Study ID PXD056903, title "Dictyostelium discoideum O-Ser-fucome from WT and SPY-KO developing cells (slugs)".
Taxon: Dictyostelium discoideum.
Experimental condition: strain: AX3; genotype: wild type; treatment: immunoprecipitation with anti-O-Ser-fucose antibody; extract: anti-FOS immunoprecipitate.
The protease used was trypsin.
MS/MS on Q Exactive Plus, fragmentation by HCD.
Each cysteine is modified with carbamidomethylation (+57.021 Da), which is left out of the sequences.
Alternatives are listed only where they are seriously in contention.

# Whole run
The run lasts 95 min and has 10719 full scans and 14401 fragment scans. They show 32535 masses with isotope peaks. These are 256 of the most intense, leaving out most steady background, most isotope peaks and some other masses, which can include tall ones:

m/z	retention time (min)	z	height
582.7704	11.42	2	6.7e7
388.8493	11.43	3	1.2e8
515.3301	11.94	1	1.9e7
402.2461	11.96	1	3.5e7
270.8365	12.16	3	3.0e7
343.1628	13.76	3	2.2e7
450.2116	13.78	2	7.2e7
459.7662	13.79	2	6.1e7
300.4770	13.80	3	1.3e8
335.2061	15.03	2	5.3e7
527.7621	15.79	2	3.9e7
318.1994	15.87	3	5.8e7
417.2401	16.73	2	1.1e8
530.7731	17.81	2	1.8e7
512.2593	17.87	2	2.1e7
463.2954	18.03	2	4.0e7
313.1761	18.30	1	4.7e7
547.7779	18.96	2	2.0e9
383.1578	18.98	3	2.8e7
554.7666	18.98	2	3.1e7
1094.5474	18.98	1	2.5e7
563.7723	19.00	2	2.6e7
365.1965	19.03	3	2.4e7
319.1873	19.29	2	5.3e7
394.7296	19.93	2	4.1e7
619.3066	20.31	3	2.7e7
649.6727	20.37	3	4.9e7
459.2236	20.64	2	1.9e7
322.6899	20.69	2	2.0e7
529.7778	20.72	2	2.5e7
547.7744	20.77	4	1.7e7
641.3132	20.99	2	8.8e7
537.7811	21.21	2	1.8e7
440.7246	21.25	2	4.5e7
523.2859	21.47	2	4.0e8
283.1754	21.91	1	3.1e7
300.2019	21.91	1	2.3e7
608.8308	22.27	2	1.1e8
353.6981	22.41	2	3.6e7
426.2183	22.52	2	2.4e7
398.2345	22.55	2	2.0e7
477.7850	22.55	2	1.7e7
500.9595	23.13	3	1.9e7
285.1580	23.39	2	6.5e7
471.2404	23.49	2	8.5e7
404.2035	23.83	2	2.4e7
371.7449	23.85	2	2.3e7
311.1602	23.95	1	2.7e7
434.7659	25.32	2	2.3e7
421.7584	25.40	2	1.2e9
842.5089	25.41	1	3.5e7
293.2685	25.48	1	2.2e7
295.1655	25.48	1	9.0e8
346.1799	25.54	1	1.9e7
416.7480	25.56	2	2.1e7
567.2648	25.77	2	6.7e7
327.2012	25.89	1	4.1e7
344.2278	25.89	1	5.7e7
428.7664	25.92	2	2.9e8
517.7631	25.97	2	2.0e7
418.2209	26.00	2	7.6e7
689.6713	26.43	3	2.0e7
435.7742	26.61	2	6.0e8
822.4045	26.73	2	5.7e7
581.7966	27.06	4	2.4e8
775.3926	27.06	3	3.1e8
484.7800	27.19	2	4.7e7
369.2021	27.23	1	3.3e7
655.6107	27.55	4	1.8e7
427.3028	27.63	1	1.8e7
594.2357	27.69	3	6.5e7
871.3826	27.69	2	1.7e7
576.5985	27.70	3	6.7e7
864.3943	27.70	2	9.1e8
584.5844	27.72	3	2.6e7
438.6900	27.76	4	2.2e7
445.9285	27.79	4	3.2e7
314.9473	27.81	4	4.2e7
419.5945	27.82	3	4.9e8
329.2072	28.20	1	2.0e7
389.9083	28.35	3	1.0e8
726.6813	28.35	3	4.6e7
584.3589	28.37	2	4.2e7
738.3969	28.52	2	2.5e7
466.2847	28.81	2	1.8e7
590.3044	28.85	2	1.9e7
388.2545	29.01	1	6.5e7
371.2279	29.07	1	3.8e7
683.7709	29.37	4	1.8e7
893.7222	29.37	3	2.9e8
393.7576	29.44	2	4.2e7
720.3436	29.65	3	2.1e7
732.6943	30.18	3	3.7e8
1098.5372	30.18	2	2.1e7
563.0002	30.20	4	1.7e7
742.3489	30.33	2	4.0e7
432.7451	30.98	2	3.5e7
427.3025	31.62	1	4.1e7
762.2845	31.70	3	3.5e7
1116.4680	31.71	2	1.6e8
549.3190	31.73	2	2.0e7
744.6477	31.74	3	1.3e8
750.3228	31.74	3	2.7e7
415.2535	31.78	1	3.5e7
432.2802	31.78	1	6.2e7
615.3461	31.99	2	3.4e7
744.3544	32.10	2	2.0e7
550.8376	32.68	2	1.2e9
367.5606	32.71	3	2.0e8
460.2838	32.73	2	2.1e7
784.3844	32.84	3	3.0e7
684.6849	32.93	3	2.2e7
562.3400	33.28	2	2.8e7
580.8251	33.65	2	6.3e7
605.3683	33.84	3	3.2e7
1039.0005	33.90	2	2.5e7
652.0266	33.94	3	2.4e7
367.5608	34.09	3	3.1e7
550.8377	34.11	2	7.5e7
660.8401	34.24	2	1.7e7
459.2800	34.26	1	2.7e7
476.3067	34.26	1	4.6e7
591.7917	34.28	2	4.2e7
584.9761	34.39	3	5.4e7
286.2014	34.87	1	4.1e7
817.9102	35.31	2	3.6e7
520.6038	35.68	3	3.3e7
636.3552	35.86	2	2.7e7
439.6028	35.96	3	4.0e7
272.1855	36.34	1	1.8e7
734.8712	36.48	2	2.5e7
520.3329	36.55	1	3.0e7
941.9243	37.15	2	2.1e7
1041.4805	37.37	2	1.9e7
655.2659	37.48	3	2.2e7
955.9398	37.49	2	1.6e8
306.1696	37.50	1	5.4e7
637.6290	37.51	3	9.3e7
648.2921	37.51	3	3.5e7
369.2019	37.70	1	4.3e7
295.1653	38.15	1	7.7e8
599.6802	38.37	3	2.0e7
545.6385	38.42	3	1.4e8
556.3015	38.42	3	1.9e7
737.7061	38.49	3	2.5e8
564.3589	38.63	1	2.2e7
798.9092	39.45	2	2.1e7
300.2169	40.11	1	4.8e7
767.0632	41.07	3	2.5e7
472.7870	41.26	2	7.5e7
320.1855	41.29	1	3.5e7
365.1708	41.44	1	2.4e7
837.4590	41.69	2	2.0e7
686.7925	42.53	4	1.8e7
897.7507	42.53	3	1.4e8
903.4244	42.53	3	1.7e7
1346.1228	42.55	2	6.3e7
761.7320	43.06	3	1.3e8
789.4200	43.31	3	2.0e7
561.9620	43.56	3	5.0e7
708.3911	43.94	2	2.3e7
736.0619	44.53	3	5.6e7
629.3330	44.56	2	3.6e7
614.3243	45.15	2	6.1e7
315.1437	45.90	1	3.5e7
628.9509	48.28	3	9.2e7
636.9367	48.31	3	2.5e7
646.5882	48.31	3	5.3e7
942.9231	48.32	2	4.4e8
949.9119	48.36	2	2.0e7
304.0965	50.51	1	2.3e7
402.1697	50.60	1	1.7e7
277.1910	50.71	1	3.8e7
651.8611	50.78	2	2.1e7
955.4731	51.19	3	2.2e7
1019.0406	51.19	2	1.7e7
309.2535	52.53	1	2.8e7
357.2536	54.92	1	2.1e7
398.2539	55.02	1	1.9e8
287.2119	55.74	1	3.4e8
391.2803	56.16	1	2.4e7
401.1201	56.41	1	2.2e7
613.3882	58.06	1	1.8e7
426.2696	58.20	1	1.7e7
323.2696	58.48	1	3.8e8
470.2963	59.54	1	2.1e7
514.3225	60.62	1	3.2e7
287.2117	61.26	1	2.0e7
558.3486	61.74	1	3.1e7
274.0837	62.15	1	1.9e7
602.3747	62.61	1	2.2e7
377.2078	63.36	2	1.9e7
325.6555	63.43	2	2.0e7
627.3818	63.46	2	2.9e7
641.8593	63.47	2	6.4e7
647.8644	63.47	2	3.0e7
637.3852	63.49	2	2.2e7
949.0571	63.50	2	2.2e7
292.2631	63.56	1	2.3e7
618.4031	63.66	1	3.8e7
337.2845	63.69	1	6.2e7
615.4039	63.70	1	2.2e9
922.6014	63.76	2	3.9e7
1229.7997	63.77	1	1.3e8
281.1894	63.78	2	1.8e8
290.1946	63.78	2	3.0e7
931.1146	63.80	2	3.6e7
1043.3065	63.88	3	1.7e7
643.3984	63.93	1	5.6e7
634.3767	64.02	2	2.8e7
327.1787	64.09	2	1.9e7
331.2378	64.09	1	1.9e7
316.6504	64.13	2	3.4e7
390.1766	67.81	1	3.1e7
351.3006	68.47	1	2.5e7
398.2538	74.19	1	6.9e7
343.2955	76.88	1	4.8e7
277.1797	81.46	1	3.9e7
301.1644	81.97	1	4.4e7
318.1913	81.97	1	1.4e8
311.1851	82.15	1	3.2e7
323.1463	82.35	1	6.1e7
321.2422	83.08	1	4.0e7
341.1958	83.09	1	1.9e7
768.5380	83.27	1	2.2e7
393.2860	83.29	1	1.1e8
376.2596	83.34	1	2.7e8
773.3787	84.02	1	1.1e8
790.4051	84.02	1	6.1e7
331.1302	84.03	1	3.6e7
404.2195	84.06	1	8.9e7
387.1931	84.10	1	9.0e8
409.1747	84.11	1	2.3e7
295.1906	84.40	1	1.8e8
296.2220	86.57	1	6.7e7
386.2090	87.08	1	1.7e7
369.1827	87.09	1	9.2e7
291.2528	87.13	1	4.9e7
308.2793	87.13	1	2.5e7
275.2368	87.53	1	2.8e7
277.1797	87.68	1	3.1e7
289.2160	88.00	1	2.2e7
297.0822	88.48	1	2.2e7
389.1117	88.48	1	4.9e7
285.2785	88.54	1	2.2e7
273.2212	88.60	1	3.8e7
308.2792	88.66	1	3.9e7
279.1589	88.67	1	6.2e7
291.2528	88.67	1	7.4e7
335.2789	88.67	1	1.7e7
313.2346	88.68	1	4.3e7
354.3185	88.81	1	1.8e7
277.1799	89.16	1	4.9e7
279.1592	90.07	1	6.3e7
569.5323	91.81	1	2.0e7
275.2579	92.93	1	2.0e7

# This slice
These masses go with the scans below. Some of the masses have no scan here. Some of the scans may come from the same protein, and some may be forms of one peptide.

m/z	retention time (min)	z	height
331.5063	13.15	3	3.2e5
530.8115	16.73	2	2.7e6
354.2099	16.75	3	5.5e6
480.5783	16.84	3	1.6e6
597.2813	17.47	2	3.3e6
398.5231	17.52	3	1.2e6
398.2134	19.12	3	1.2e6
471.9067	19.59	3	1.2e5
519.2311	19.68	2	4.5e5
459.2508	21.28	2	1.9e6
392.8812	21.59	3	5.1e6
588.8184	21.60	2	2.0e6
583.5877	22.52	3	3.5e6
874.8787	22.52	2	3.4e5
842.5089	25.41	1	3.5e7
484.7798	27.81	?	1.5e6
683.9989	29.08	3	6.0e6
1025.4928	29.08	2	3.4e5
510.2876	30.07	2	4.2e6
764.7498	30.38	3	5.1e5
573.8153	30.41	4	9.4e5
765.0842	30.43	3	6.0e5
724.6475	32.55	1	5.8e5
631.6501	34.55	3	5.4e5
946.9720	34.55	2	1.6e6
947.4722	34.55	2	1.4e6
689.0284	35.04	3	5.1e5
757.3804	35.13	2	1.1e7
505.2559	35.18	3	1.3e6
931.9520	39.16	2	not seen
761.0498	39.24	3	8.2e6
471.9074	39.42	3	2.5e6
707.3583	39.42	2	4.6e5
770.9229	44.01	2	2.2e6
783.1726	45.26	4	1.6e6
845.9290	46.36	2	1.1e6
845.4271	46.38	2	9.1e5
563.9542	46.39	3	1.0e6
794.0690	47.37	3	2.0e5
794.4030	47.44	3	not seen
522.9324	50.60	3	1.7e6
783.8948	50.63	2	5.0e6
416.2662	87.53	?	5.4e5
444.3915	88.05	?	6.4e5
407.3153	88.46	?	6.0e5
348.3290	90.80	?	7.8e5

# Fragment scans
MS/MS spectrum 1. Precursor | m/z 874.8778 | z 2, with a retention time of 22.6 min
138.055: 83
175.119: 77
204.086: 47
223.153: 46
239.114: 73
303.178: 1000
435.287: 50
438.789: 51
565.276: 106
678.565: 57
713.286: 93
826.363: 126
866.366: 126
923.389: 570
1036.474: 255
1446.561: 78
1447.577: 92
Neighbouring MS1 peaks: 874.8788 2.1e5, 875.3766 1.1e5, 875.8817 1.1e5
Potential peptides:
1) STNGDTHLGGEDFDQR	strong, 90%
Peak labels: 175.12 is y1 | 239.11 is internal-TH | 303.18 is y2 | 565.28 is y4 | 713.29 is b7 | 826.36 is b8 | 866.37 is y7 | 923.39 is y8 | 1036.47 is y9 | 1446.56 is b14 | 1447.58 is b14 M+1

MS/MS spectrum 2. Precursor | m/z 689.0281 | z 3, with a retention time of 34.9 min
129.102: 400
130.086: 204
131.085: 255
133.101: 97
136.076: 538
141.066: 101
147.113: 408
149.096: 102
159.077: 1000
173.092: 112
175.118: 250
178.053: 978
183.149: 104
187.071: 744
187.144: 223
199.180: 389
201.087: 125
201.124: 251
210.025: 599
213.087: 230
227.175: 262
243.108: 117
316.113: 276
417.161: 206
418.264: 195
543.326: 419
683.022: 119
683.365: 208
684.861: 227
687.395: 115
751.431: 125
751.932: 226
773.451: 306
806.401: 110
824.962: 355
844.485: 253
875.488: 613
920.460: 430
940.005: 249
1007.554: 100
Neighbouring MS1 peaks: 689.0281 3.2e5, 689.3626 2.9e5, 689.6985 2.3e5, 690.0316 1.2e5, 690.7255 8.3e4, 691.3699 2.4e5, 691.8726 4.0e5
Potential peptides:
1) DAETFQRPIYAGNAIATVK	very strong, 99%
Peak labels: 129.10 is y1-H2O | 130.09 is y1-NH3 | 136.08 is Y immonium | 147.11 is y1 | 159.08 is a2 | 173.09 is internal-AT | 187.07 is b2 | 201.09 is internal-AE | 201.12 is y4-NH3++ | 243.11 is internal-AGN | 316.11 is b3 | 417.16 is b4 | 418.26 is y4 | 683.02 is precursor-H2O+++ | 687.40 is y13++ | 751.43 is y14++ | 751.93 is y14++ M+1 | 773.45 is y8 | 824.96 is y15++ | 844.49 is y9 | 875.49 is y16++ | 940.01 is y17++ | 1007.55 is y10

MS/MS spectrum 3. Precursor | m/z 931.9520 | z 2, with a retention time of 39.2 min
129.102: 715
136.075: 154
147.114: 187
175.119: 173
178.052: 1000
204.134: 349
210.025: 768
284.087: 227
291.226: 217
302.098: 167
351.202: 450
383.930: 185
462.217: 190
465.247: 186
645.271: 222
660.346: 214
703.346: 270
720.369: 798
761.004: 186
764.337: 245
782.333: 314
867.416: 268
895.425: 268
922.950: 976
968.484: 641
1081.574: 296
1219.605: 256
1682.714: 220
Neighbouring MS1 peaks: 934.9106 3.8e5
Potential peptides:
1) EGDEITHIFTPASNFGK	very strong, 99%
Peak labels: 129.10 is y1-H2O | 147.11 is y1 | 204.13 is y2 | 284.09 is b3-H2O | 302.10 is b3 | 351.20 is y3 | 465.25 is y4 | 645.27 is b6 | 660.35 is y12++ | 703.35 is y7-NH3 | 720.37 is y7 | 782.33 is b7 | 867.42 is y16++ | 895.43 is b8 | 922.95 is precursor-H2O++ | 968.48 is y9 | 1081.57 is y10

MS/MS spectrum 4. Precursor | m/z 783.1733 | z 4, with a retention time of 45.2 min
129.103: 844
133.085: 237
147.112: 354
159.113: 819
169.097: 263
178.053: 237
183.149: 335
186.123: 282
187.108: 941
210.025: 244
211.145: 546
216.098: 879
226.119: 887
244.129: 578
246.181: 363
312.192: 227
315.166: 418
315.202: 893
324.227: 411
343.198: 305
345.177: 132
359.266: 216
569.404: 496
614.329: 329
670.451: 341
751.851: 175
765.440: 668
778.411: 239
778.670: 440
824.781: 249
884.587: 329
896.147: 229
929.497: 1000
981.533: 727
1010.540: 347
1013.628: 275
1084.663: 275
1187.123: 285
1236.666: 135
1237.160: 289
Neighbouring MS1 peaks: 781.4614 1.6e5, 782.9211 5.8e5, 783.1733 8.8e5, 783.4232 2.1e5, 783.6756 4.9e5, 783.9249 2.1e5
Potential peptides:
1) VSGVTNVVCVDHPTLEHSLAETITPIIVK at M+1	very strong, 98%
Peak labels: 129.10 is y1-H2O | 147.11 is y1 | 159.11 is a2 | 169.10 is b2-H2O | 183.15 is internal-PI-CO | 187.11 is b2 | 211.15 is internal-PI | 216.10 is internal-TN | 226.12 is b3-H2O | 244.13 is b3 | 246.18 is y2 | 312.19 is internal-PTL | 315.17 is internal-VTN | 315.20 is a4 | 324.23 is internal-PII | 343.20 is b4 | 345.18 is internal-SGVT | 359.27 is y3 | 569.40 is y5 | 670.45 is y6 | 778.67 is precursor-NH3++++ | 824.78 is y22+++ | 884.59 is y8 | 929.50 is y25+++ | 981.53 is y27+++ | 1010.54 is y28+++ | 1013.63 is y9 | 1084.66 is y10 | 1187.12 is y21++ | 1236.67 is y22++ | 1237.16 is y22++ M+1

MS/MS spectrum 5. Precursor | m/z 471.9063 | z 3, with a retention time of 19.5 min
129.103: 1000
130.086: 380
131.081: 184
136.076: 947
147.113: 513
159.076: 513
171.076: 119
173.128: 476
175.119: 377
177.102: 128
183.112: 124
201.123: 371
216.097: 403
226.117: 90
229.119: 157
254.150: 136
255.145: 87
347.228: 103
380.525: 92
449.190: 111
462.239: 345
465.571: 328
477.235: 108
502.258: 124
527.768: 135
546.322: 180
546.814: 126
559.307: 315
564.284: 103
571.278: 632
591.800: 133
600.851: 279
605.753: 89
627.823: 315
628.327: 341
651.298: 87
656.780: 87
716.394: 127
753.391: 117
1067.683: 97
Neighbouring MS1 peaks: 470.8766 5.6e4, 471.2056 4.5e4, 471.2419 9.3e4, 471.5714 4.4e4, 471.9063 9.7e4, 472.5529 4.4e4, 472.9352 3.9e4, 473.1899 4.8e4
Potential peptides:
1) ASLSTAEGHPDSIK at M+1	very strong, 99%
Peak labels: 129.10 is y1-H2O | 130.09 is y1-NH3 | 131.08 is a2 | 147.11 is y1 | 159.08 is b2 | 254.15 is b3-H2O | 347.23 is y3 | 465.57 is precursor-H2O+++ | 477.24 is y9++ | 527.77 is y10++ | 559.31 is y5 | 571.28 is y11++ | 627.82 is y12++ | 628.33 is y12++ M+1 | 753.39 is y7

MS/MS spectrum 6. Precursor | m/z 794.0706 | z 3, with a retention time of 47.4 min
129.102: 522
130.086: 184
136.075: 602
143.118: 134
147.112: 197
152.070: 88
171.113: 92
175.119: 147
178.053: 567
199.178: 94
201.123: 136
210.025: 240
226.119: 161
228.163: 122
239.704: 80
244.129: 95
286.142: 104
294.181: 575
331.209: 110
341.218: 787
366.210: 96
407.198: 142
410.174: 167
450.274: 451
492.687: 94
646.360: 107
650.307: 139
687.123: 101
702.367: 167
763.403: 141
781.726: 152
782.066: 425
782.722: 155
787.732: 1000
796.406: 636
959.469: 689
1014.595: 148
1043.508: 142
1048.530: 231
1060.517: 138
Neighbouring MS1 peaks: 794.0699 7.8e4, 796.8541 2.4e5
Potential peptides:
1) KDYGSVIGIDLGTTYSCVGVFK at M+1	very strong, 99%
Peak labels: 129.10 is y1-H2O | 130.09 is y1-NH3 | 136.08 is Y immonium | 143.12 is internal-IG-CO | 147.11 is y1 | 171.11 is internal-IG | 226.12 is b2-H2O | 244.13 is b2 | 286.14 is internal-GID | 294.18 is y2 | 407.20 is b3 | 450.27 is y4 | 650.31 is b6 | 702.37 is b14-NH3++ | 763.40 is b7 | 787.73 is precursor-H2O+++ | 796.41 is y7 | 959.47 is y8 | 1043.51 is b20++ | 1048.53 is b10 | 1060.52 is y9

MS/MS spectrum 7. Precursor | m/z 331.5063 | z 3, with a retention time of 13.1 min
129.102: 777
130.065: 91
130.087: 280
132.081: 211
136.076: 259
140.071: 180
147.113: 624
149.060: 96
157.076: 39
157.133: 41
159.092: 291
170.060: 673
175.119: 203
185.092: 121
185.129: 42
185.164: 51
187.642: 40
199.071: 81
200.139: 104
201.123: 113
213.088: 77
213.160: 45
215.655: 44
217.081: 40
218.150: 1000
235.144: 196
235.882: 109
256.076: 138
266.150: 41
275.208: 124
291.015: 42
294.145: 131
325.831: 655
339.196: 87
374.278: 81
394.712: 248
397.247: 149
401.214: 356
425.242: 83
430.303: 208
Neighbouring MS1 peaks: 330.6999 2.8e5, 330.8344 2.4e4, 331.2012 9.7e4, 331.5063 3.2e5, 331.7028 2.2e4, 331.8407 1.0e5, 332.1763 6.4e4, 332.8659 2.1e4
Potential peptides:
1) WESSEVKK	weak, 55%
Peak labels: 129.10 is y1-H2O | 130.09 is y1-NH3 | 147.11 is y1 | 159.09 is W immonium | 187.64 is y3++ | 275.21 is y2 | 325.83 is precursor-NH3+++ | 339.20 is y6++ | 374.28 is y3 | 394.71 is y7-H2O++

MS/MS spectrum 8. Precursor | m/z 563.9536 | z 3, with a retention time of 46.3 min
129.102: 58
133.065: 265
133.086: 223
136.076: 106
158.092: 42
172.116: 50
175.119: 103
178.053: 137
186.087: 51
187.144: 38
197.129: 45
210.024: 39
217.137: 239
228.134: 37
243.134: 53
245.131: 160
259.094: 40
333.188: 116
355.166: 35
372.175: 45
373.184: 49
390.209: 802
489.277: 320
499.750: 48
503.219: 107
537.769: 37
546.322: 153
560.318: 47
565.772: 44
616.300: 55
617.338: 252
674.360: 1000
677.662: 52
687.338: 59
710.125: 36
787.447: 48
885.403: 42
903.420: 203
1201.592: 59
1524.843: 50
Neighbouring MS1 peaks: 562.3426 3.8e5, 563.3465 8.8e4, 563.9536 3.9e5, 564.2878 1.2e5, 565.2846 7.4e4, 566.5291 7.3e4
Potential peptides:
1) MLEELADTLGGAVGASR	very strong, 99%
Peak labels: 158.09 is y1-NH3 | 175.12 is y1 | 186.09 is internal-GGA | 217.14 is a2 | 228.13 is internal-LGG | 243.13 is internal-LE | 245.13 is b2 | 259.09 is internal-EE | 333.19 is y3 | 372.18 is internal-LEE | 373.18 is y4-NH3 | 390.21 is y4 | 489.28 is y5 | 503.22 is b4 | 560.32 is y6 | 616.30 is b5 | 617.34 is y7 | 674.36 is y8 | 687.34 is b6 | 787.45 is y9 | 885.40 is b8-H2O | 903.42 is b8 | 1201.59 is b12

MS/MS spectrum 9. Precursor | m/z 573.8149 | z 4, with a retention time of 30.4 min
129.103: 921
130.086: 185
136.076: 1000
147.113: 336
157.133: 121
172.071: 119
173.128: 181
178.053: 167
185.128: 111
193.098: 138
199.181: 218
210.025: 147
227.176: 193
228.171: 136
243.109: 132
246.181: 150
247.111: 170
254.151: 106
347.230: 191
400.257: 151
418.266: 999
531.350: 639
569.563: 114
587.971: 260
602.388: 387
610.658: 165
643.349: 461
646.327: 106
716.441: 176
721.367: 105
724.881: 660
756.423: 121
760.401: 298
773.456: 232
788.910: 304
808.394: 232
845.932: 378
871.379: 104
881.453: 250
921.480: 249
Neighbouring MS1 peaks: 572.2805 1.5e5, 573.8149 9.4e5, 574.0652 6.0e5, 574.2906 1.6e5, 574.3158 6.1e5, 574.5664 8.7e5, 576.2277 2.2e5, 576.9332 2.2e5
Compared with scan 2, the neutral mass is about 227.17 Da heavier. The peaks in common include that scan's y1, y4 and y8.
Potential peptides:
1) VKDAETFQRPIYAGNAIATVK	very strong, 99%
Peak labels: 129.10 is y1-H2O | 130.09 is y1-NH3 | 136.08 is Y immonium | 147.11 is y1 | 157.13 is internal-AI-CO | 172.07 is internal-GN | 185.13 is internal-AI | 228.17 is b2 | 243.11 is internal-AGN | 246.18 is y2 | 347.23 is y3 | 400.26 is y4-H2O | 418.27 is y4 | 531.35 is y5 | 569.56 is precursor-NH3++++ | 587.97 is b16+++ | 602.39 is y6 | 643.35 is b11++ | 724.88 is b12++ | 756.42 is y8-NH3 | 760.40 is b13++ | 773.46 is y8 | 788.91 is b14++ | 845.93 is b15++ | 881.45 is b16++

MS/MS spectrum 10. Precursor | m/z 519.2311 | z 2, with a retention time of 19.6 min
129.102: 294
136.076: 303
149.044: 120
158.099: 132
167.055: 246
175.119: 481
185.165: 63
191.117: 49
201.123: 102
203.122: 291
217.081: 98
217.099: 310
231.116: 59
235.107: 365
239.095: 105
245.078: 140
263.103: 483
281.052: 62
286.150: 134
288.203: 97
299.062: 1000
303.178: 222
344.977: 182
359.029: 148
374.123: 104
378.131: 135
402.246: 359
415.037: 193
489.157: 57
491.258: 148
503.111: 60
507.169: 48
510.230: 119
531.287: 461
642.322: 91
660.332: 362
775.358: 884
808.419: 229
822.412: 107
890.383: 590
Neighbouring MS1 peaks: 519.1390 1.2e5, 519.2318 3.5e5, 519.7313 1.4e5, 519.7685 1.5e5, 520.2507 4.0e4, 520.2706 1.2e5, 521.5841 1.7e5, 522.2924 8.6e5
Potential peptides:
1) FDDEEVQR	very strong, 99%
Peak labels: 175.12 is y1 | 217.08 is internal-DE-CO | 235.11 is a2 | 245.08 is internal-DE | 263.10 is b2 | 286.15 is y2-NH3 | 303.18 is y2 | 374.12 is internal-DEE | 378.13 is b3 | 402.25 is y3 | 489.16 is b4-H2O | 507.17 is b4 | 510.23 is precursor-H2O++ | 531.29 is y4 | 642.32 is y5-H2O | 660.33 is y5 | 775.36 is y6 | 890.38 is y7

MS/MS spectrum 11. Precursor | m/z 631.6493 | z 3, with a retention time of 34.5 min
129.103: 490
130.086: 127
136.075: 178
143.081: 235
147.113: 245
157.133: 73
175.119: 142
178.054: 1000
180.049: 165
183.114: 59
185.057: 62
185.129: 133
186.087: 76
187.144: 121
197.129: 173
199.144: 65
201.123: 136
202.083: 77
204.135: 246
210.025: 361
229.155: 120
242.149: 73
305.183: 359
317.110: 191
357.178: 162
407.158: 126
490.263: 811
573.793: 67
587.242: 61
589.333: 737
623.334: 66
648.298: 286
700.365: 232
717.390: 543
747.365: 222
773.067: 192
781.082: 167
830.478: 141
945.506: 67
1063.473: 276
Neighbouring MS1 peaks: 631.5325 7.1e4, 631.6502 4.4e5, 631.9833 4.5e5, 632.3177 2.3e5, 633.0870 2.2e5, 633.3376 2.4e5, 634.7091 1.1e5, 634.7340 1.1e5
Potential peptides:
1) AAVDSGFVSNDLQVGQTGK	very strong, 99%
Peak labels: 129.10 is y1-H2O | 130.09 is y1-NH3 | 143.08 is b2 | 147.11 is y1 | 186.09 is internal-GQ | 202.08 is internal-SN | 204.14 is y2 | 242.15 is b3 | 305.18 is y3 | 317.11 is internal-SND | 357.18 is b4 | 407.16 is internal-DSGF | 490.26 is y5 | 573.79 is y11++ | 589.33 is y6 | 623.33 is y12++ | 648.30 is b7 | 700.37 is y7-NH3 | 717.39 is y7 | 747.37 is b8 | 830.48 is y8 | 945.51 is y9 | 1063.47 is b11

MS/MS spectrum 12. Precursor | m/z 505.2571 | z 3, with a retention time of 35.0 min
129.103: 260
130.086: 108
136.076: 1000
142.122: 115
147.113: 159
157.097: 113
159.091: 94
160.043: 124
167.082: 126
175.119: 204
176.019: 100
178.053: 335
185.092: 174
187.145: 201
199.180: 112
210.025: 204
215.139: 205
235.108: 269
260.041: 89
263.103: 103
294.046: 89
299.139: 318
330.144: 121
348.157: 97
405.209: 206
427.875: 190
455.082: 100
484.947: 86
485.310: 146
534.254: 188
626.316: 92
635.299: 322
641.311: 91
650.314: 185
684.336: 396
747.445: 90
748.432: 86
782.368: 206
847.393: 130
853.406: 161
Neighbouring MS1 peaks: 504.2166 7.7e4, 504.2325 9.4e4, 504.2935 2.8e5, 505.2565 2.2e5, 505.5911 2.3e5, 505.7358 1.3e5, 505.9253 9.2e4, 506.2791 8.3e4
Potential peptides:
1) ITPSYVAFTETER	very strong, 99%
Peak labels: 136.08 is Y immonium | 157.10 is internal-PS-CO | 167.08 is internal-PS-H2O | 175.12 is y1 | 185.09 is internal-PS | 187.15 is a2 | 215.14 is b2 | 330.14 is internal-PSY-H2O | 348.16 is internal-PSY | 405.21 is y3 | 534.25 is y4 | 635.30 is y5 | 641.31 is y11-H2O++ | 650.31 is y11++ | 782.37 is y6 | 853.41 is y7

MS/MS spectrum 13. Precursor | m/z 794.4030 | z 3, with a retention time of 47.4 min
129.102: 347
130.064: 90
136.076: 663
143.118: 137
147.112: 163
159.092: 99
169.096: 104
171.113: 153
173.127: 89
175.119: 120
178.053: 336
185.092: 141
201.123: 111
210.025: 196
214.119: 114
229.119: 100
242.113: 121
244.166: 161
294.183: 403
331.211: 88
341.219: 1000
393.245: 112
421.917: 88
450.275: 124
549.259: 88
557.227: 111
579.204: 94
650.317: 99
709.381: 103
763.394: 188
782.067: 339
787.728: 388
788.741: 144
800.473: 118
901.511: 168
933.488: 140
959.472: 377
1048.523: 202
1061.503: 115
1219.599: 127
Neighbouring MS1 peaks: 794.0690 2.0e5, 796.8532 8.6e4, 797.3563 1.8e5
Potential peptides:
1) KDYGSVIGIDLGTTYSCVGVFK at M+2	strong, 90%
Peak labels: 129.10 is y1-H2O | 136.08 is Y immonium | 147.11 is y1 | 294.18 is y2 | 393.25 is y3 | 450.28 is y4 | 650.32 is b6 | 709.38 is y6 | 763.39 is b7 | 787.73 is precursor-H2O+++ | 933.49 is b9 | 959.47 is y8 | 1048.52 is b10

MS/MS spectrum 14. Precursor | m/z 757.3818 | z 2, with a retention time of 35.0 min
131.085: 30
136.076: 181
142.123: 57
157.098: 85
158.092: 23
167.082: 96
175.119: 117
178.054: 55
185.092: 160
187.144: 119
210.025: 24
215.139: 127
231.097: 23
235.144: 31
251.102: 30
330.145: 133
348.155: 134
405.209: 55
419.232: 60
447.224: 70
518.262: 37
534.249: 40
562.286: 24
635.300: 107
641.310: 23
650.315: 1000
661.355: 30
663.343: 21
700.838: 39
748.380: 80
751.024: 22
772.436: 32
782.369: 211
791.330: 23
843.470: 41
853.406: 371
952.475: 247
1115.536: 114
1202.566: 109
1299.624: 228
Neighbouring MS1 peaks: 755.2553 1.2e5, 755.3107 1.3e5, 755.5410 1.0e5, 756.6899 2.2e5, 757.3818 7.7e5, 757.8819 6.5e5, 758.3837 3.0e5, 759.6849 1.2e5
Same neutral mass as scan 12, in a different charge state and at about the same time. Shared peaks include that scan's b2, y1, y3, y4, y5, y6, y7 and y11++.
Potential peptides:
1) ITPSYVAFTETER	very strong, 99%
Peak labels: 136.08 is Y immonium | 157.10 is internal-PS-CO | 158.09 is y1-NH3 | 167.08 is internal-PS-H2O | 175.12 is y1 | 185.09 is internal-PS | 187.14 is a2 | 215.14 is b2 | 231.10 is internal-TE | 251.10 is internal-SY | 330.15 is internal-PSY-H2O | 348.16 is internal-PSY | 405.21 is y3 | 419.23 is internal-VAFT | 447.22 is internal-PSYV | 518.26 is internal-PSYVA | 534.25 is y4 | 562.29 is b5 | 635.30 is y5 | 641.31 is y11-H2O++ | 650.32 is y11++ | 661.36 is b6 | 700.84 is y12++ | 748.38 is precursor-H2O++ | 782.37 is y6 | 853.41 is y7 | 952.48 is y8 | 1115.54 is y9 | 1202.57 is y10 | 1299.62 is y11

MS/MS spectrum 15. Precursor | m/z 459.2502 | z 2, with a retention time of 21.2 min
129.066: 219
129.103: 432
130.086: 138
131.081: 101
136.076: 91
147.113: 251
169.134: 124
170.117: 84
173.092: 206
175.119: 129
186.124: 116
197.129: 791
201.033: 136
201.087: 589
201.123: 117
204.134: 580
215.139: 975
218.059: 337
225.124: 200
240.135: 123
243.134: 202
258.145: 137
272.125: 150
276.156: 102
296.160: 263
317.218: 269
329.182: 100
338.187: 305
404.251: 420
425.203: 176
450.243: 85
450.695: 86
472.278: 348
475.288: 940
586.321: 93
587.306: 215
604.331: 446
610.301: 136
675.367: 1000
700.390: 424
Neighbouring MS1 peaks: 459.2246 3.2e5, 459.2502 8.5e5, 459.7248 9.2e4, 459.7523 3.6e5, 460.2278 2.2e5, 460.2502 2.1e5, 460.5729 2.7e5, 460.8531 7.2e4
Potential peptides:
1) EIAEASLGK	very strong, 99%
Peak labels: 129.10 is y1-H2O | 130.09 is y1-NH3 | 147.11 is y1 | 173.09 is internal-AE-CO | 186.12 is y2-H2O | 201.09 is internal-AE | 201.12 is internal-SL | 204.13 is y2 | 215.14 is a2 | 225.12 is b2-H2O | 240.14 is internal-SLG-H2O | 243.13 is b2 | 258.15 is internal-SLG | 272.13 is internal-AEA | 296.16 is b3-H2O | 317.22 is y3 | 329.18 is y7-H2O++ | 338.19 is y7++ | 404.25 is y4 | 425.20 is b4-H2O | 450.24 is precursor-H2O++ | 475.29 is y5 | 586.32 is y6-H2O | 587.31 is y6-NH3 | 604.33 is y6 | 675.37 is y7

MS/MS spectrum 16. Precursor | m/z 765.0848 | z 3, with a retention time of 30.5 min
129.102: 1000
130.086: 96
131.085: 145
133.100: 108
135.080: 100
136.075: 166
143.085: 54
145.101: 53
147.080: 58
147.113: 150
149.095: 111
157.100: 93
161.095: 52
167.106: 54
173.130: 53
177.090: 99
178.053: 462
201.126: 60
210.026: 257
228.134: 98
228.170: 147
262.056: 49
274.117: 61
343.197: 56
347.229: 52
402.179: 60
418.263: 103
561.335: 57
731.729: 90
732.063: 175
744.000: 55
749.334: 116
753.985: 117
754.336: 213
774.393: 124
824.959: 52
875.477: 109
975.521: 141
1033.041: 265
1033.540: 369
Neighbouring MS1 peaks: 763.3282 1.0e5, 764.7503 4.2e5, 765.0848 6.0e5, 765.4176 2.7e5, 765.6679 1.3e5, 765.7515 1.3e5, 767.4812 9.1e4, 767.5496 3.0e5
Potential peptides:
1) VKDAETFQRPIYAGNAIATVK at M+1	strong, 90%
Peak labels: 129.10 is y1-H2O | 130.09 is y1-NH3 | 136.08 is Y immonium | 147.11 is y1 | 201.13 is y4-NH3++ | 228.17 is b2 | 343.20 is b3 | 347.23 is y3 | 418.26 is y4 | 731.73 is y20+++ | 732.06 is y20+++ M+1 | 824.96 is y15++ | 875.48 is y16++ | 975.52 is y18++ | 1033.04 is y19++ | 1033.54 is y19++ M+1

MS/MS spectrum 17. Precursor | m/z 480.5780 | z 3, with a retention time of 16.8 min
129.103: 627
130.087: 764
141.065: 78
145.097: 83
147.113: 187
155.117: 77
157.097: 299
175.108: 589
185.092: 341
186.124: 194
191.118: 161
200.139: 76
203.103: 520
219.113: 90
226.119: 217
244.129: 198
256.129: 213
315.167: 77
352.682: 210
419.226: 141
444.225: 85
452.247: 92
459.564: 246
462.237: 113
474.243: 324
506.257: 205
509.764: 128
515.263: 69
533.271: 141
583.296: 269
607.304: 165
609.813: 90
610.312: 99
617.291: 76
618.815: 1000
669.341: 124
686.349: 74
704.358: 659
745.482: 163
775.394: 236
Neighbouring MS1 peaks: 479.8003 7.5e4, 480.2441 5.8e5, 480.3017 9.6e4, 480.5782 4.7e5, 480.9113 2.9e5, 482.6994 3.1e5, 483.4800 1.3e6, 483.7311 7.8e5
Potential peptides:
1) TTAFDKAPTSGGSAK at M+1	very strong, 99%
Peak labels: 129.10 is y1-H2O | 130.09 is y1-NH3 | 147.11 is y1 | 175.11 is a2 | 185.09 is b2-H2O | 191.12 is internal-AF-CO | 200.14 is y2-H2O | 203.10 is b2 | 219.11 is internal-AF | 244.13 is internal-DK | 256.13 is b3-H2O | 315.17 is internal-DKA | 352.68 is y8++ | 419.23 is y5 | 452.25 is y10++ | 462.24 is internal-AFDK | 474.24 is precursor-H2O+++ | 506.26 is y6 | 509.76 is y11++ | 583.30 is y12++ | 607.30 is y7 | 609.81 is y13-H2O++ | 610.31 is y13-H2O++ M+1 | 618.82 is y13++ | 669.34 is y14++ | 686.35 is y8-H2O | 704.36 is y8 | 775.39 is y9

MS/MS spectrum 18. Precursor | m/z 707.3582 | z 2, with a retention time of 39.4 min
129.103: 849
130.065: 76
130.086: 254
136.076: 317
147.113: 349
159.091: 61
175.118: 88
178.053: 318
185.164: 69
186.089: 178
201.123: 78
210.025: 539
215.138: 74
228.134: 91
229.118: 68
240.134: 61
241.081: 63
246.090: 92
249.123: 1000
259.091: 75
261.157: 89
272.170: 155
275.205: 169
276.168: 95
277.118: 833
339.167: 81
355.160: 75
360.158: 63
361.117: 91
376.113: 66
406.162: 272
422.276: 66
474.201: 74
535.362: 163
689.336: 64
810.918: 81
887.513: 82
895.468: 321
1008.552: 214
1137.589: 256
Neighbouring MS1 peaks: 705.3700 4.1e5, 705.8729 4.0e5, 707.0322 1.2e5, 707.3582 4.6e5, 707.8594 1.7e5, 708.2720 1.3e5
Potential peptides:
1) FEELNMDLFKK	very strong, 99%
Peak labels: 129.10 is y1-H2O | 130.09 is y1-NH3 | 147.11 is y1 | 201.12 is internal-DL-CO | 228.13 is internal-LN | 229.12 is internal-DL | 241.08 is internal-EE-H2O | 246.09 is internal-NM | 249.12 is a2 | 259.09 is internal-EE | 261.16 is internal-LF | 275.21 is y2 | 276.17 is internal-FK | 277.12 is b2 | 360.16 is internal-MDL | 361.12 is internal-NMD | 406.16 is b3 | 422.28 is y3 | 474.20 is internal-LNMD | 535.36 is y4 | 895.47 is y7 | 1008.55 is y8 | 1137.59 is y9

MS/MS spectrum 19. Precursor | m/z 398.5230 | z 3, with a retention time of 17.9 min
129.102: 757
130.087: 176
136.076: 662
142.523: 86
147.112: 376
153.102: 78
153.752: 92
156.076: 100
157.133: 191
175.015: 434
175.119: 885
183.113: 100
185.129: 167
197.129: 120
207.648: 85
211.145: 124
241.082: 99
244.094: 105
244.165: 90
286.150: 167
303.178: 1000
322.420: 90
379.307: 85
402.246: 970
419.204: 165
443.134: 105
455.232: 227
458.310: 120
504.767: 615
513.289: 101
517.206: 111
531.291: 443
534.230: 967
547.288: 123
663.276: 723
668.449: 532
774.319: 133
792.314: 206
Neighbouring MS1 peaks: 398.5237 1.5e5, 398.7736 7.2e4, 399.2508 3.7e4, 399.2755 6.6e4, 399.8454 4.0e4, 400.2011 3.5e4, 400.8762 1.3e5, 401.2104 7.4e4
Against scan 10, the neutral mass is about 156.10 Da heavier. The peaks in common include that scan's y1, y2, y3 and y4. Shifted by that mass: that scan's b2 to 419.20 (b3 here), b3 to 534.23 (b4 here), b4 to 663.28 (b5 here).
Potential peptides:
1) RFDDEEVQR	very strong, 99%
Peak labels: 175.12 is y1 | 286.15 is y2-NH3 | 303.18 is y2 | 402.25 is y3 | 419.20 is b3 | 517.21 is b4-NH3 | 531.29 is y4 | 534.23 is b4 | 663.28 is b5 | 792.31 is b6

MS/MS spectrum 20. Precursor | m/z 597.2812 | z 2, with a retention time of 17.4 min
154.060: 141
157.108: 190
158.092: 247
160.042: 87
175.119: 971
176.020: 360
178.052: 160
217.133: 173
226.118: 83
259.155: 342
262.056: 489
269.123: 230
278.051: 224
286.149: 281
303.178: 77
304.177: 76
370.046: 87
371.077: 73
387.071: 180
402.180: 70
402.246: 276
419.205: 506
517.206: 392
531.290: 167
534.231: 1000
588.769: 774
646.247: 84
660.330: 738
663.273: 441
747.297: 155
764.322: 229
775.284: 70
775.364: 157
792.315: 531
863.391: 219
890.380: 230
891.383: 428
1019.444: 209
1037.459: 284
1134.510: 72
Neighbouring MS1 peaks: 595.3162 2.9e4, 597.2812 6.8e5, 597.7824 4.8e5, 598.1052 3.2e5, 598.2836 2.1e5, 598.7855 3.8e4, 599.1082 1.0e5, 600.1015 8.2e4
Same neutral mass as scan 19, in a different charge state. Shared peaks include scan 19's b3, b4, b5, b6, y1, y2, y3 and y4.
Potential peptides:
1) RFDDEEVQR	very strong, 99%
Peak labels: 157.11 is y1-H2O | 158.09 is y1-NH3 | 175.12 is y1 | 286.15 is y2-NH3 | 303.18 is y2 | 304.18 is b2 | 402.18 is b3-NH3 | 402.25 is y3 | 419.21 is b3 | 517.21 is b4-NH3 | 531.29 is y4 | 534.23 is b4 | 588.77 is precursor-NH3++ | 646.25 is b5-NH3 | 660.33 is y5 | 663.27 is b5 | 764.32 is a6 | 775.28 is b6-NH3 | 775.36 is y6 | 792.32 is b6 | 863.39 is a7 | 890.38 is y7 | 891.38 is b7 | 1019.44 is b8 | 1037.46 is y8

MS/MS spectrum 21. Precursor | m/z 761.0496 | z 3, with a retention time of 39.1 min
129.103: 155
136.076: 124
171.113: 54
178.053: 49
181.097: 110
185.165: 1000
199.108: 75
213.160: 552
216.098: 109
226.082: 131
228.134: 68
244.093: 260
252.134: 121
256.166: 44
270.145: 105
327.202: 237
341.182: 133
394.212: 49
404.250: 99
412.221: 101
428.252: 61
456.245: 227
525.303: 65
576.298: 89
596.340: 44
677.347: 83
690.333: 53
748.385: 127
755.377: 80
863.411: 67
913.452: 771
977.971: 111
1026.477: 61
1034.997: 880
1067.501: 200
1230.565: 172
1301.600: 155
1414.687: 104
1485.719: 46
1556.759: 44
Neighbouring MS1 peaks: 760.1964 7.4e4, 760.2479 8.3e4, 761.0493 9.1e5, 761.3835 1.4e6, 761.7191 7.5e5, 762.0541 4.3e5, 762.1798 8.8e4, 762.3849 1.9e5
Potential peptides:
1) VINEPTAAALAYGFDATGDKEK	very strong, 99%
Peak labels: 129.10 is y1-H2O | 136.08 is Y immonium | 171.11 is internal-PT-CO | 181.10 is internal-PT-H2O | 185.17 is a2 | 199.11 is internal-PT | 213.16 is b2 | 216.10 is internal-NE-CO | 226.08 is internal-NE-H2O | 228.13 is internal-IN | 244.09 is internal-NE | 252.13 is internal-PTA-H2O | 256.17 is internal-AAL | 270.15 is internal-PTA | 327.20 is b3 | 341.18 is internal-PTAA | 404.25 is y3 | 412.22 is internal-PTAAA | 428.25 is a4 | 456.25 is b4 | 525.30 is internal-PTAAAL | 576.30 is y5 | 677.35 is y6 | 690.33 is y20+++ | 748.39 is y7 | 755.38 is precursor-NH3+++ | 863.41 is y8 | 913.45 is y18++ | 977.97 is y19++ | 1026.48 is y20-NH3++ | 1035.00 is y20++ | 1067.50 is y10 | 1230.57 is y11 | 1301.60 is y12 | 1414.69 is y13 | 1485.72 is y14 | 1556.76 is y15

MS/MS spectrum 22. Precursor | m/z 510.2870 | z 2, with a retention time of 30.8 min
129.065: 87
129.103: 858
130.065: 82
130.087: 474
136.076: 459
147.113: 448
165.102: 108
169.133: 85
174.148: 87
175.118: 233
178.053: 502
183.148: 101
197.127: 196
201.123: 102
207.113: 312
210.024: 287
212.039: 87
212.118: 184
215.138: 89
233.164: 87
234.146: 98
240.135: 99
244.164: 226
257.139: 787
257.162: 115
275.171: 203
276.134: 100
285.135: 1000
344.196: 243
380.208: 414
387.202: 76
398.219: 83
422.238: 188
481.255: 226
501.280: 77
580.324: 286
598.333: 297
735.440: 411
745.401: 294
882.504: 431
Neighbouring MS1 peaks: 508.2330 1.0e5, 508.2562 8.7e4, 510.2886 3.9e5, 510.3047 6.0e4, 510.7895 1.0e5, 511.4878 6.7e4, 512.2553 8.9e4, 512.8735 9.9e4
Potential peptides:
1) HFLTVFQK	very strong, 99%
Peak labels: 129.10 is y1-H2O | 130.09 is y1-NH3 | 147.11 is y1 | 197.13 is internal-LT-H2O | 201.12 is internal-TV | 215.14 is internal-LT | 257.14 is a2 | 257.16 is y2-H2O | 275.17 is y2 | 276.13 is internal-FQ | 285.14 is b2 | 380.21 is b3-H2O | 398.22 is b3 | 422.24 is y3 | 481.26 is b4-H2O | 501.28 is precursor-H2O++ | 580.32 is b5-H2O | 598.33 is b5 | 735.44 is y6 | 745.40 is b6 | 882.50 is y7

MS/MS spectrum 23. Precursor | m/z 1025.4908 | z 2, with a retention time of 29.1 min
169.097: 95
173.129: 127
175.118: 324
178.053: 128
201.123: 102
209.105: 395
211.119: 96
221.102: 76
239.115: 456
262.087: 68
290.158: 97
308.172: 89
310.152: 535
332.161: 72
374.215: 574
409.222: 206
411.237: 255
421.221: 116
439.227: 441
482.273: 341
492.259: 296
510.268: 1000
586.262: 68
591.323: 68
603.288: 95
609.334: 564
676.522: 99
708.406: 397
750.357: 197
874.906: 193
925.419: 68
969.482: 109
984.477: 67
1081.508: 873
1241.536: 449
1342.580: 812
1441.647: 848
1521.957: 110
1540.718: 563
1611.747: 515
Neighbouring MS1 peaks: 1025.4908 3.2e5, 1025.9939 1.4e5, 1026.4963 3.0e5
Potential peptides:
1) TVTHAVVTCPAYFNDAQR	very strong, 99%
Peak labels: 169.10 is internal-PA | 173.13 is a2 | 175.12 is y1 | 201.12 is b2 | 209.11 is internal-HA | 211.12 is internal-TH-CO | 221.10 is internal-TH-H2O | 239.12 is internal-TH | 262.09 is internal-TC | 308.17 is internal-HAV | 310.15 is internal-THA | 332.16 is internal-PAY | 374.22 is y3 | 409.22 is internal-VTHA | 411.24 is a4 | 421.22 is b4-H2O | 439.23 is b4 | 482.27 is a5 | 492.26 is b5-H2O | 510.27 is b5 | 586.26 is y5-NH3 | 591.32 is b6-H2O | 603.29 is y5 | 609.33 is b6 | 708.41 is b7 | 750.36 is y6 | 874.91 is y15++ | 925.42 is y16++ | 969.48 is b9 | 1081.51 is y9 | 1241.54 is y10 | 1342.58 is y11 | 1441.65 is y12 | 1540.72 is y13 | 1611.75 is y14

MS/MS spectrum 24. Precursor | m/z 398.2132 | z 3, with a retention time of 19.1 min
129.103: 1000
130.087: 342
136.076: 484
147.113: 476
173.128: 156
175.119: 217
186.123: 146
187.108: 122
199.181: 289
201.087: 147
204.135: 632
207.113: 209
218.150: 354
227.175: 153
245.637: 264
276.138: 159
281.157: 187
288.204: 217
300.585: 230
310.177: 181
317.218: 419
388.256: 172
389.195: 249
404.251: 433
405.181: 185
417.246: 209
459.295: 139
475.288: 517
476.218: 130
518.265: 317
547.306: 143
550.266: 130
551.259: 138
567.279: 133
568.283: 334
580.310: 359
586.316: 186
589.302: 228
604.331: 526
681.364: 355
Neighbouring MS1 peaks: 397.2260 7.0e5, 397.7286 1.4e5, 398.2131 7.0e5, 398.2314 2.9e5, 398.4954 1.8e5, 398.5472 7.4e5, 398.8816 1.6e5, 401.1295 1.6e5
Against scan 15, the neutral mass is about 275.13 Da heavier. The peaks in common include scan 15's y1, y2, y3, y4, y5 and y6. Moved by the same mass: that scan's b2 to 518.27 (b4 here).
Potential peptides:
1) M[Oxidation]KEIAEASLGK	very strong, 99%
Peak labels: 129.10 is y1-H2O | 130.09 is y1-NH3 | 147.11 is y1 | 186.12 is y2-H2O | 187.11 is y2-NH3 | 201.09 is internal-AE | 204.14 is y2 | 276.14 is b2 | 317.22 is y3 | 404.25 is y4 | 405.18 is b3 | 475.29 is y5 | 518.27 is b4 | 586.32 is y6-H2O | 589.30 is b5 | 604.33 is y6

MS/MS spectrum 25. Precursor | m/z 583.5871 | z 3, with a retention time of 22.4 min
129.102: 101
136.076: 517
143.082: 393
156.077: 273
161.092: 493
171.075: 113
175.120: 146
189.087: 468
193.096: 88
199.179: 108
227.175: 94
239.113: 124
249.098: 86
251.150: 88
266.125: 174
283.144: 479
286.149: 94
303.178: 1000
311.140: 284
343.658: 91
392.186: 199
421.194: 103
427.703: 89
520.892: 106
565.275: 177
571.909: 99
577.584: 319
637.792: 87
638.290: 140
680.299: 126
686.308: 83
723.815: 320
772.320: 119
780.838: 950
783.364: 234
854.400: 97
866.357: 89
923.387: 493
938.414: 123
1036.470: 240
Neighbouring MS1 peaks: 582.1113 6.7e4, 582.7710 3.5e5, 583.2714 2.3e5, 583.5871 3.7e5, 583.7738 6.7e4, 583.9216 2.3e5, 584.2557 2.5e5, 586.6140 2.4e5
Same neutral mass as scan 1, at another charge and at about the same time. Recurring here: scan 1's y1, y2, y4, y7, y8 and y9.
Potential peptides:
1) STNGDTHLGGEDFDQR	very strong, 99%
Peak labels: 161.09 is a2 | 171.08 is b2-H2O | 175.12 is y1 | 189.09 is b2 | 239.11 is internal-TH | 251.15 is internal-HL | 286.15 is y2-NH3 | 303.18 is y2 | 520.89 is y14+++ | 565.28 is y4 | 577.58 is precursor-H2O+++ | 637.79 is y11++ | 680.30 is y5 | 723.82 is y13++ | 772.32 is y14-NH3++ | 780.84 is y14++ | 866.36 is y7 | 923.39 is y8 | 1036.47 is y9

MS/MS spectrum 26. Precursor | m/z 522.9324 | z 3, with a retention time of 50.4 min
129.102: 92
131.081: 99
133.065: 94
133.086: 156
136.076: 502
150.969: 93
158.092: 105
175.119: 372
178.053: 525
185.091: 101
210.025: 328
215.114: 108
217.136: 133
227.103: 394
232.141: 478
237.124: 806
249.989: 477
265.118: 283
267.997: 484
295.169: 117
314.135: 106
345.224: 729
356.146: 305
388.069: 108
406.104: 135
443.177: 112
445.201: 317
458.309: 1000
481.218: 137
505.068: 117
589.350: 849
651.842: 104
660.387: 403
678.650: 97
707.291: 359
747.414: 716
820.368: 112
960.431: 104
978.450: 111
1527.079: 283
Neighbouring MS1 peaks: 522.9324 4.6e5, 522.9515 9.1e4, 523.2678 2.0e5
Potential peptides:
1) TYSPEEISAMILGR	very strong, 99%
Peak labels: 136.08 is Y immonium | 158.09 is y1-NH3 | 175.12 is y1 | 185.09 is internal-SP | 215.11 is y2-NH3 | 227.10 is internal-PE | 232.14 is y2 | 237.12 is a2 | 265.12 is b2 | 314.14 is internal-SPE | 345.22 is y3 | 356.15 is internal-PEE | 443.18 is internal-SPEE | 458.31 is y4 | 589.35 is y5 | 651.84 is y12++ | 660.39 is y6 | 707.29 is b6 | 747.41 is y7 | 820.37 is b7 | 960.43 is b9-H2O | 978.45 is b9

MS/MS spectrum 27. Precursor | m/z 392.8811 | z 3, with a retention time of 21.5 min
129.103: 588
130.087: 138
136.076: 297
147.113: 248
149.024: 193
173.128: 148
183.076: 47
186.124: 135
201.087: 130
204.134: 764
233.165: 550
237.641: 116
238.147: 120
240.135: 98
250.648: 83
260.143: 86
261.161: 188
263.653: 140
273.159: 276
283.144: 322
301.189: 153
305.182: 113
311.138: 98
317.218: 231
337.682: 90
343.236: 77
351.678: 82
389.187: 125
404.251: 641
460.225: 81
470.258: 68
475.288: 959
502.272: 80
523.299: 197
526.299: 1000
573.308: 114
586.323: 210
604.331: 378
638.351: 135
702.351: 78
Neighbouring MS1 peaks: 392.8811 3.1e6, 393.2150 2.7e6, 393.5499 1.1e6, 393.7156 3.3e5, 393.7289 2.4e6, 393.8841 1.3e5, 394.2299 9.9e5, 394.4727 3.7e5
Compared with scan 24, the neutral mass is about 16.00 Da lighter. Shared peaks include scan 24's y1, y2, y3, y4, y5 and y6. Moved by the same mass: that scan's b2 to 260.14, b3 to 389.19, b4 to 502.27, b5 to 573.31.
Potential peptides:
1) MKEIAEASLGK	very strong, 99%
Peak labels: 129.10 is y1-H2O | 130.09 is y1-NH3 | 147.11 is y1 | 183.08 is internal-AE-H2O | 186.12 is y2-H2O | 201.09 is internal-AE | 204.13 is y2 | 238.15 is y5++ | 260.14 is b2 | 317.22 is y3 | 351.68 is b6++ | 389.19 is b3 | 404.25 is y4 | 475.29 is y5 | 502.27 is b4 | 523.30 is y10++ | 573.31 is b5 | 586.32 is y6-H2O | 604.33 is y6 | 702.35 is b6

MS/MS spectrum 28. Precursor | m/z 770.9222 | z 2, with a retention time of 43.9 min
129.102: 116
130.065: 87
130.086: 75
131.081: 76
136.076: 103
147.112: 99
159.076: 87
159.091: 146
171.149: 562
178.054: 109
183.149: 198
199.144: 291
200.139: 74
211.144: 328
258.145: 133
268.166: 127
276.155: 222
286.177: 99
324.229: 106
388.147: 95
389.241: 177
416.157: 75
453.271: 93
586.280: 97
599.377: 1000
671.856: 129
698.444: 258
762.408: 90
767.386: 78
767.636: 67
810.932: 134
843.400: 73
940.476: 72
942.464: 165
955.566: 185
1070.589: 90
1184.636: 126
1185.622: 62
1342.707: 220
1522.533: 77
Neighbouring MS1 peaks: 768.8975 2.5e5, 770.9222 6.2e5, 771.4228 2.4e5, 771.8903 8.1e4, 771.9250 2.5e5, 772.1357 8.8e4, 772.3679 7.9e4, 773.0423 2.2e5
Potential peptides:
1) VVSANDWAVPLIEK	very strong, 99%
Peak labels: 129.10 is y1-H2O | 130.09 is y1-NH3 | 131.08 is internal-SA-CO | 147.11 is y1 | 159.08 is internal-SA | 159.09 is W immonium | 171.15 is a2 | 183.15 is internal-PL-CO | 199.14 is b2 | 211.14 is internal-PL | 258.15 is y2-H2O | 268.17 is b3-H2O | 276.16 is y2 | 286.18 is b3 | 324.23 is internal-PLI | 388.15 is internal-SAND | 389.24 is y3 | 416.16 is internal-NDW | 453.27 is internal-PLIE | 586.28 is b6 | 599.38 is y5 | 671.86 is y12++ | 698.44 is y6 | 762.41 is precursor-NH3++ | 843.40 is b8 | 942.46 is b9 | 955.57 is y8 | 1070.59 is y9 | 1184.64 is y10 | 1342.71 is y12

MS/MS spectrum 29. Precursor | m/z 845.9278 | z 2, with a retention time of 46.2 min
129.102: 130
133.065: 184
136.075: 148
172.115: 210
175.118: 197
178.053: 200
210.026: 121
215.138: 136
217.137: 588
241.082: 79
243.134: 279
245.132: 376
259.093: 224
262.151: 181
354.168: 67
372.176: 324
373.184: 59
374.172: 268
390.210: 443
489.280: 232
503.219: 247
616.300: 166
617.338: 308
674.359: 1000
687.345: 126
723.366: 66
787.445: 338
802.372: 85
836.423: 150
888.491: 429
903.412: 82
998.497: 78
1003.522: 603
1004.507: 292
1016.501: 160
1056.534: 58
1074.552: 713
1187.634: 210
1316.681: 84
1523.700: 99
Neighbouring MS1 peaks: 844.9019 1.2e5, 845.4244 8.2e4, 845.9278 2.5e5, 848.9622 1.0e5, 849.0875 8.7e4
Potential peptides:
1) MLEELADTLGGAVGASR at M+1	very strong, 99%
Peak labels: 175.12 is y1 | 215.14 is internal-TL | 217.14 is a2 | 241.08 is internal-EE-H2O | 243.13 is internal-LE | 245.13 is b2 | 259.09 is internal-EE | 262.15 is y2 | 354.17 is internal-LEE-H2O | 372.18 is internal-LEE | 373.18 is y4-NH3 | 374.17 is b3 | 390.21 is y4 | 489.28 is y5 | 503.22 is b4 | 616.30 is b5 | 617.34 is y7 | 674.36 is y8 | 687.35 is b6 | 723.37 is y15++ | 787.45 is y9 | 802.37 is b7 | 836.42 is precursor-H2O++ | 888.49 is y10 | 903.41 is b8 | 998.50 is b9-H2O | 1003.52 is y11 | 1016.50 is b9 | 1056.53 is y12-H2O | 1074.55 is y12 | 1187.63 is y13 | 1316.68 is y14

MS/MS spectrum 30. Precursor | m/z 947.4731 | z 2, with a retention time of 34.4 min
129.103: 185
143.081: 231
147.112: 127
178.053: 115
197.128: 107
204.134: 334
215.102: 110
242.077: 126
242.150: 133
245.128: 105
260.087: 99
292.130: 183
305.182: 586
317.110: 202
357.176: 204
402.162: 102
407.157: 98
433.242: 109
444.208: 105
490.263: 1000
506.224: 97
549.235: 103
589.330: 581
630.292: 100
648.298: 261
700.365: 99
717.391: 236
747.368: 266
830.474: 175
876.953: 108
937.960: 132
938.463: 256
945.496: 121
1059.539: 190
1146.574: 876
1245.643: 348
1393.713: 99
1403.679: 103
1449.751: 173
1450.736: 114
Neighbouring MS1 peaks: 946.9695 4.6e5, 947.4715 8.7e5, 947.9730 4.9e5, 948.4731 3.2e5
Potential peptides:
1) AAVDSGFVSNDLQVGQTGK at M+1	very strong, 99%
Peak labels: 129.10 is y1-H2O | 143.08 is b2 | 147.11 is y1 | 204.13 is y2 | 215.10 is internal-VD | 242.08 is internal-DSG-H2O | 242.15 is b3 | 260.09 is internal-DSG | 292.13 is internal-SGF | 305.18 is y3 | 317.11 is internal-SND | 357.18 is b4 | 407.16 is internal-DSGF | 433.24 is y4 | 444.21 is b5 | 490.26 is y5 | 589.33 is y6 | 630.29 is b7-H2O | 648.30 is b7 | 700.37 is y7-NH3 | 717.39 is y7 | 747.37 is b8 | 830.47 is y8 | 937.96 is precursor-H2O++ | 938.46 is precursor-NH3++ | 945.50 is y9 | 1059.54 is y10 | 1146.57 is y11 | 1245.64 is y12 | 1403.68 is b14

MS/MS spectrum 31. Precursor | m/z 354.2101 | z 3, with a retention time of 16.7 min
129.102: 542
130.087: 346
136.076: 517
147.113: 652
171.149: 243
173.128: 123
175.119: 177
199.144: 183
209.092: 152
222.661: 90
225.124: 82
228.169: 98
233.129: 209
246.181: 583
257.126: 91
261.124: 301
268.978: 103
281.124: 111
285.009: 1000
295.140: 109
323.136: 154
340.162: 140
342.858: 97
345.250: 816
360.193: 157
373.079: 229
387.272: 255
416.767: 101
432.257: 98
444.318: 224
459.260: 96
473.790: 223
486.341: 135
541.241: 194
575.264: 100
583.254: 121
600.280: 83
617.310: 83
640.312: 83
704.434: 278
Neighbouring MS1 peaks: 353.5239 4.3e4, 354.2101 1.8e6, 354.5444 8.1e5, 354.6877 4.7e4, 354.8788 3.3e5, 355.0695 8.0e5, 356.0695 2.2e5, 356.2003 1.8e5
Potential peptides:
1) NNKPYVVVK	very strong, 99%
Peak labels: 129.10 is y1-H2O | 130.09 is y1-NH3 | 136.08 is Y immonium | 147.11 is y1 | 171.15 is internal-VV-CO | 173.13 is y3++ | 199.14 is internal-VV | 222.66 is y4++ | 228.17 is y2-H2O | 233.13 is internal-PY-CO | 246.18 is y2 | 261.12 is internal-PY | 340.16 is b3-NH3 | 345.25 is y3 | 360.19 is internal-PYV | 416.77 is y7++ | 444.32 is y4 | 459.26 is internal-PYVV | 473.79 is y8++ | 600.28 is b5-NH3 | 617.31 is b5 | 704.43 is y6

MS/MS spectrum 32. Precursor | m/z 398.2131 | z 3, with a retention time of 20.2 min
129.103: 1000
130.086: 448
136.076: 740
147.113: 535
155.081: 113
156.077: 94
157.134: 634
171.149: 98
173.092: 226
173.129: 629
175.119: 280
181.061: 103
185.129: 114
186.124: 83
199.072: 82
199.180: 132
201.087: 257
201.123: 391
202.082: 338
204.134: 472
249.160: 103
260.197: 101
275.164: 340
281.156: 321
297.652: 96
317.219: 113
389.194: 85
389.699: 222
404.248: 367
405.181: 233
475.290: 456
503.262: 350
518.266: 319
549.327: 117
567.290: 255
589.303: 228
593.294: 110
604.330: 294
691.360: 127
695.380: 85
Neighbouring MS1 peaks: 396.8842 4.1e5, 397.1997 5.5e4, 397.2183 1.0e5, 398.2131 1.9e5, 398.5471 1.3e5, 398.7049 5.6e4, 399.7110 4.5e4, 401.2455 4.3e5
The same precursor as scan 24. Shared peaks include scan 24's b4, b5, y1, y2, y3, y4, y5 and y6.
Potential peptides:
1) M[Oxidation]KEIAEASLGK	very strong, 99%
Peak labels: 129.10 is y1-H2O | 130.09 is y1-NH3 | 147.11 is y1 | 186.12 is y2-H2O | 204.13 is y2 | 317.22 is y3 | 404.25 is y4 | 405.18 is b3 | 475.29 is y5 | 518.27 is b4 | 589.30 is b5 | 604.33 is y6

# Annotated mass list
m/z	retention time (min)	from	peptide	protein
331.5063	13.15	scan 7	WESSEVKK (uncertain)	etfa, if the peptide is right
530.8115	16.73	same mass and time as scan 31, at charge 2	NNKPYVVVK	bip2
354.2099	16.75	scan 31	NNKPYVVVK	bip2
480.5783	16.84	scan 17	TTAFDKAPTSGGSAK at M+1	etfa
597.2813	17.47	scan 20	RFDDEEVQR	bip2
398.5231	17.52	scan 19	RFDDEEVQR	bip2
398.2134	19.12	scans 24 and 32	M[Oxidation]KEIAEASLGK	bip2
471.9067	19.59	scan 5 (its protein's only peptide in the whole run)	ASLSTAEGHPDSIK at M+1	talB (rests on one peptide)
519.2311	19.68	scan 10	FDDEEVQR	bip2
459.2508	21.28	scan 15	EIAEASLGK	bip2
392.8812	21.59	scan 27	MKEIAEASLGK	bip2
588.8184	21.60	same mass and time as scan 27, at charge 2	MKEIAEASLGK	bip2
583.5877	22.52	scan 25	STNGDTHLGGEDFDQR	bip2
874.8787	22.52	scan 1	STNGDTHLGGEDFDQR	bip2
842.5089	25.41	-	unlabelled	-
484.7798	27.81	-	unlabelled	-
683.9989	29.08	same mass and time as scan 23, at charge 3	TVTHAVVTCPAYFNDAQR	bip2
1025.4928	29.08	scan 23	TVTHAVVTCPAYFNDAQR	bip2
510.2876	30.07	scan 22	HFLTVFQK	bip2
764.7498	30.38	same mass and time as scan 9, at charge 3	VKDAETFQRPIYAGNAIATVK	etfa
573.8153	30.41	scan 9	VKDAETFQRPIYAGNAIATVK	etfa
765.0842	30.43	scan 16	VKDAETFQRPIYAGNAIATVK at M+1	etfa
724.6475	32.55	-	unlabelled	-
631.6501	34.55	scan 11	AAVDSGFVSNDLQVGQTGK	etfa
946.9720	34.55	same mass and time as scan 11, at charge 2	AAVDSGFVSNDLQVGQTGK	etfa
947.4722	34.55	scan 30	AAVDSGFVSNDLQVGQTGK at M+1	etfa
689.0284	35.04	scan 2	DAETFQRPIYAGNAIATVK	etfa
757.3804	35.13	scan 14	ITPSYVAFTETER	bip2
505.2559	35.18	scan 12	ITPSYVAFTETER	bip2
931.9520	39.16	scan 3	EGDEITHIFTPASNFGK	etfa
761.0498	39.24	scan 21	VINEPTAAALAYGFDATGDKEK	bip2
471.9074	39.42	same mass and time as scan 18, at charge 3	FEELNMDLFKK	bip2
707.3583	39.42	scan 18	FEELNMDLFKK	bip2
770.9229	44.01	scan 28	VVSANDWAVPLIEK	etfa
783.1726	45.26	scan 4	VSGVTNVVCVDHPTLEHSLAETITPIIVK at M+1	etfa
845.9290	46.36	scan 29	MLEELADTLGGAVGASR at M+1	etfa
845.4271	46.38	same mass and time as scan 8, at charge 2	MLEELADTLGGAVGASR	etfa
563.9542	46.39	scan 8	MLEELADTLGGAVGASR	etfa
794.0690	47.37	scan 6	KDYGSVIGIDLGTTYSCVGVFK at M+1	bip2
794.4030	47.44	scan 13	KDYGSVIGIDLGTTYSCVGVFK at M+2	bip2
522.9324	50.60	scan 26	TYSPEEISAMILGR	bip2
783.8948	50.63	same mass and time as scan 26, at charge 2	TYSPEEISAMILGR	bip2
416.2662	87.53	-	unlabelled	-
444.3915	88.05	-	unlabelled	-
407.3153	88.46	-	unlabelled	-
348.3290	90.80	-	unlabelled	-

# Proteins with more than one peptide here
- Scans 1, 6, 10, 12, 13, 14, 15, 18, 19, 20, 21, 22, 23, 24, 25, 26, 27, 31 and 32: 13 peptides of Luminal-binding protein 2 (bip2, Q8T869). These scans cover residues 29-50, 65-77, 105-113, 126-134, 141-183, 200-221, 249-264, 268-275 and 330-340 of its 658 residues.
- Scans 2, 3, 4, 8, 9, 11, 16, 17, 28, 29 and 30: 8 peptides of Electron transfer flavoprotein subunit alpha, mitochondrial (etfa, Q54FD7). These scans cover residues 78-106, 114-130, 151-171, 183-211 and 254-289 of its 355 residues. Scan 7 may belong here too.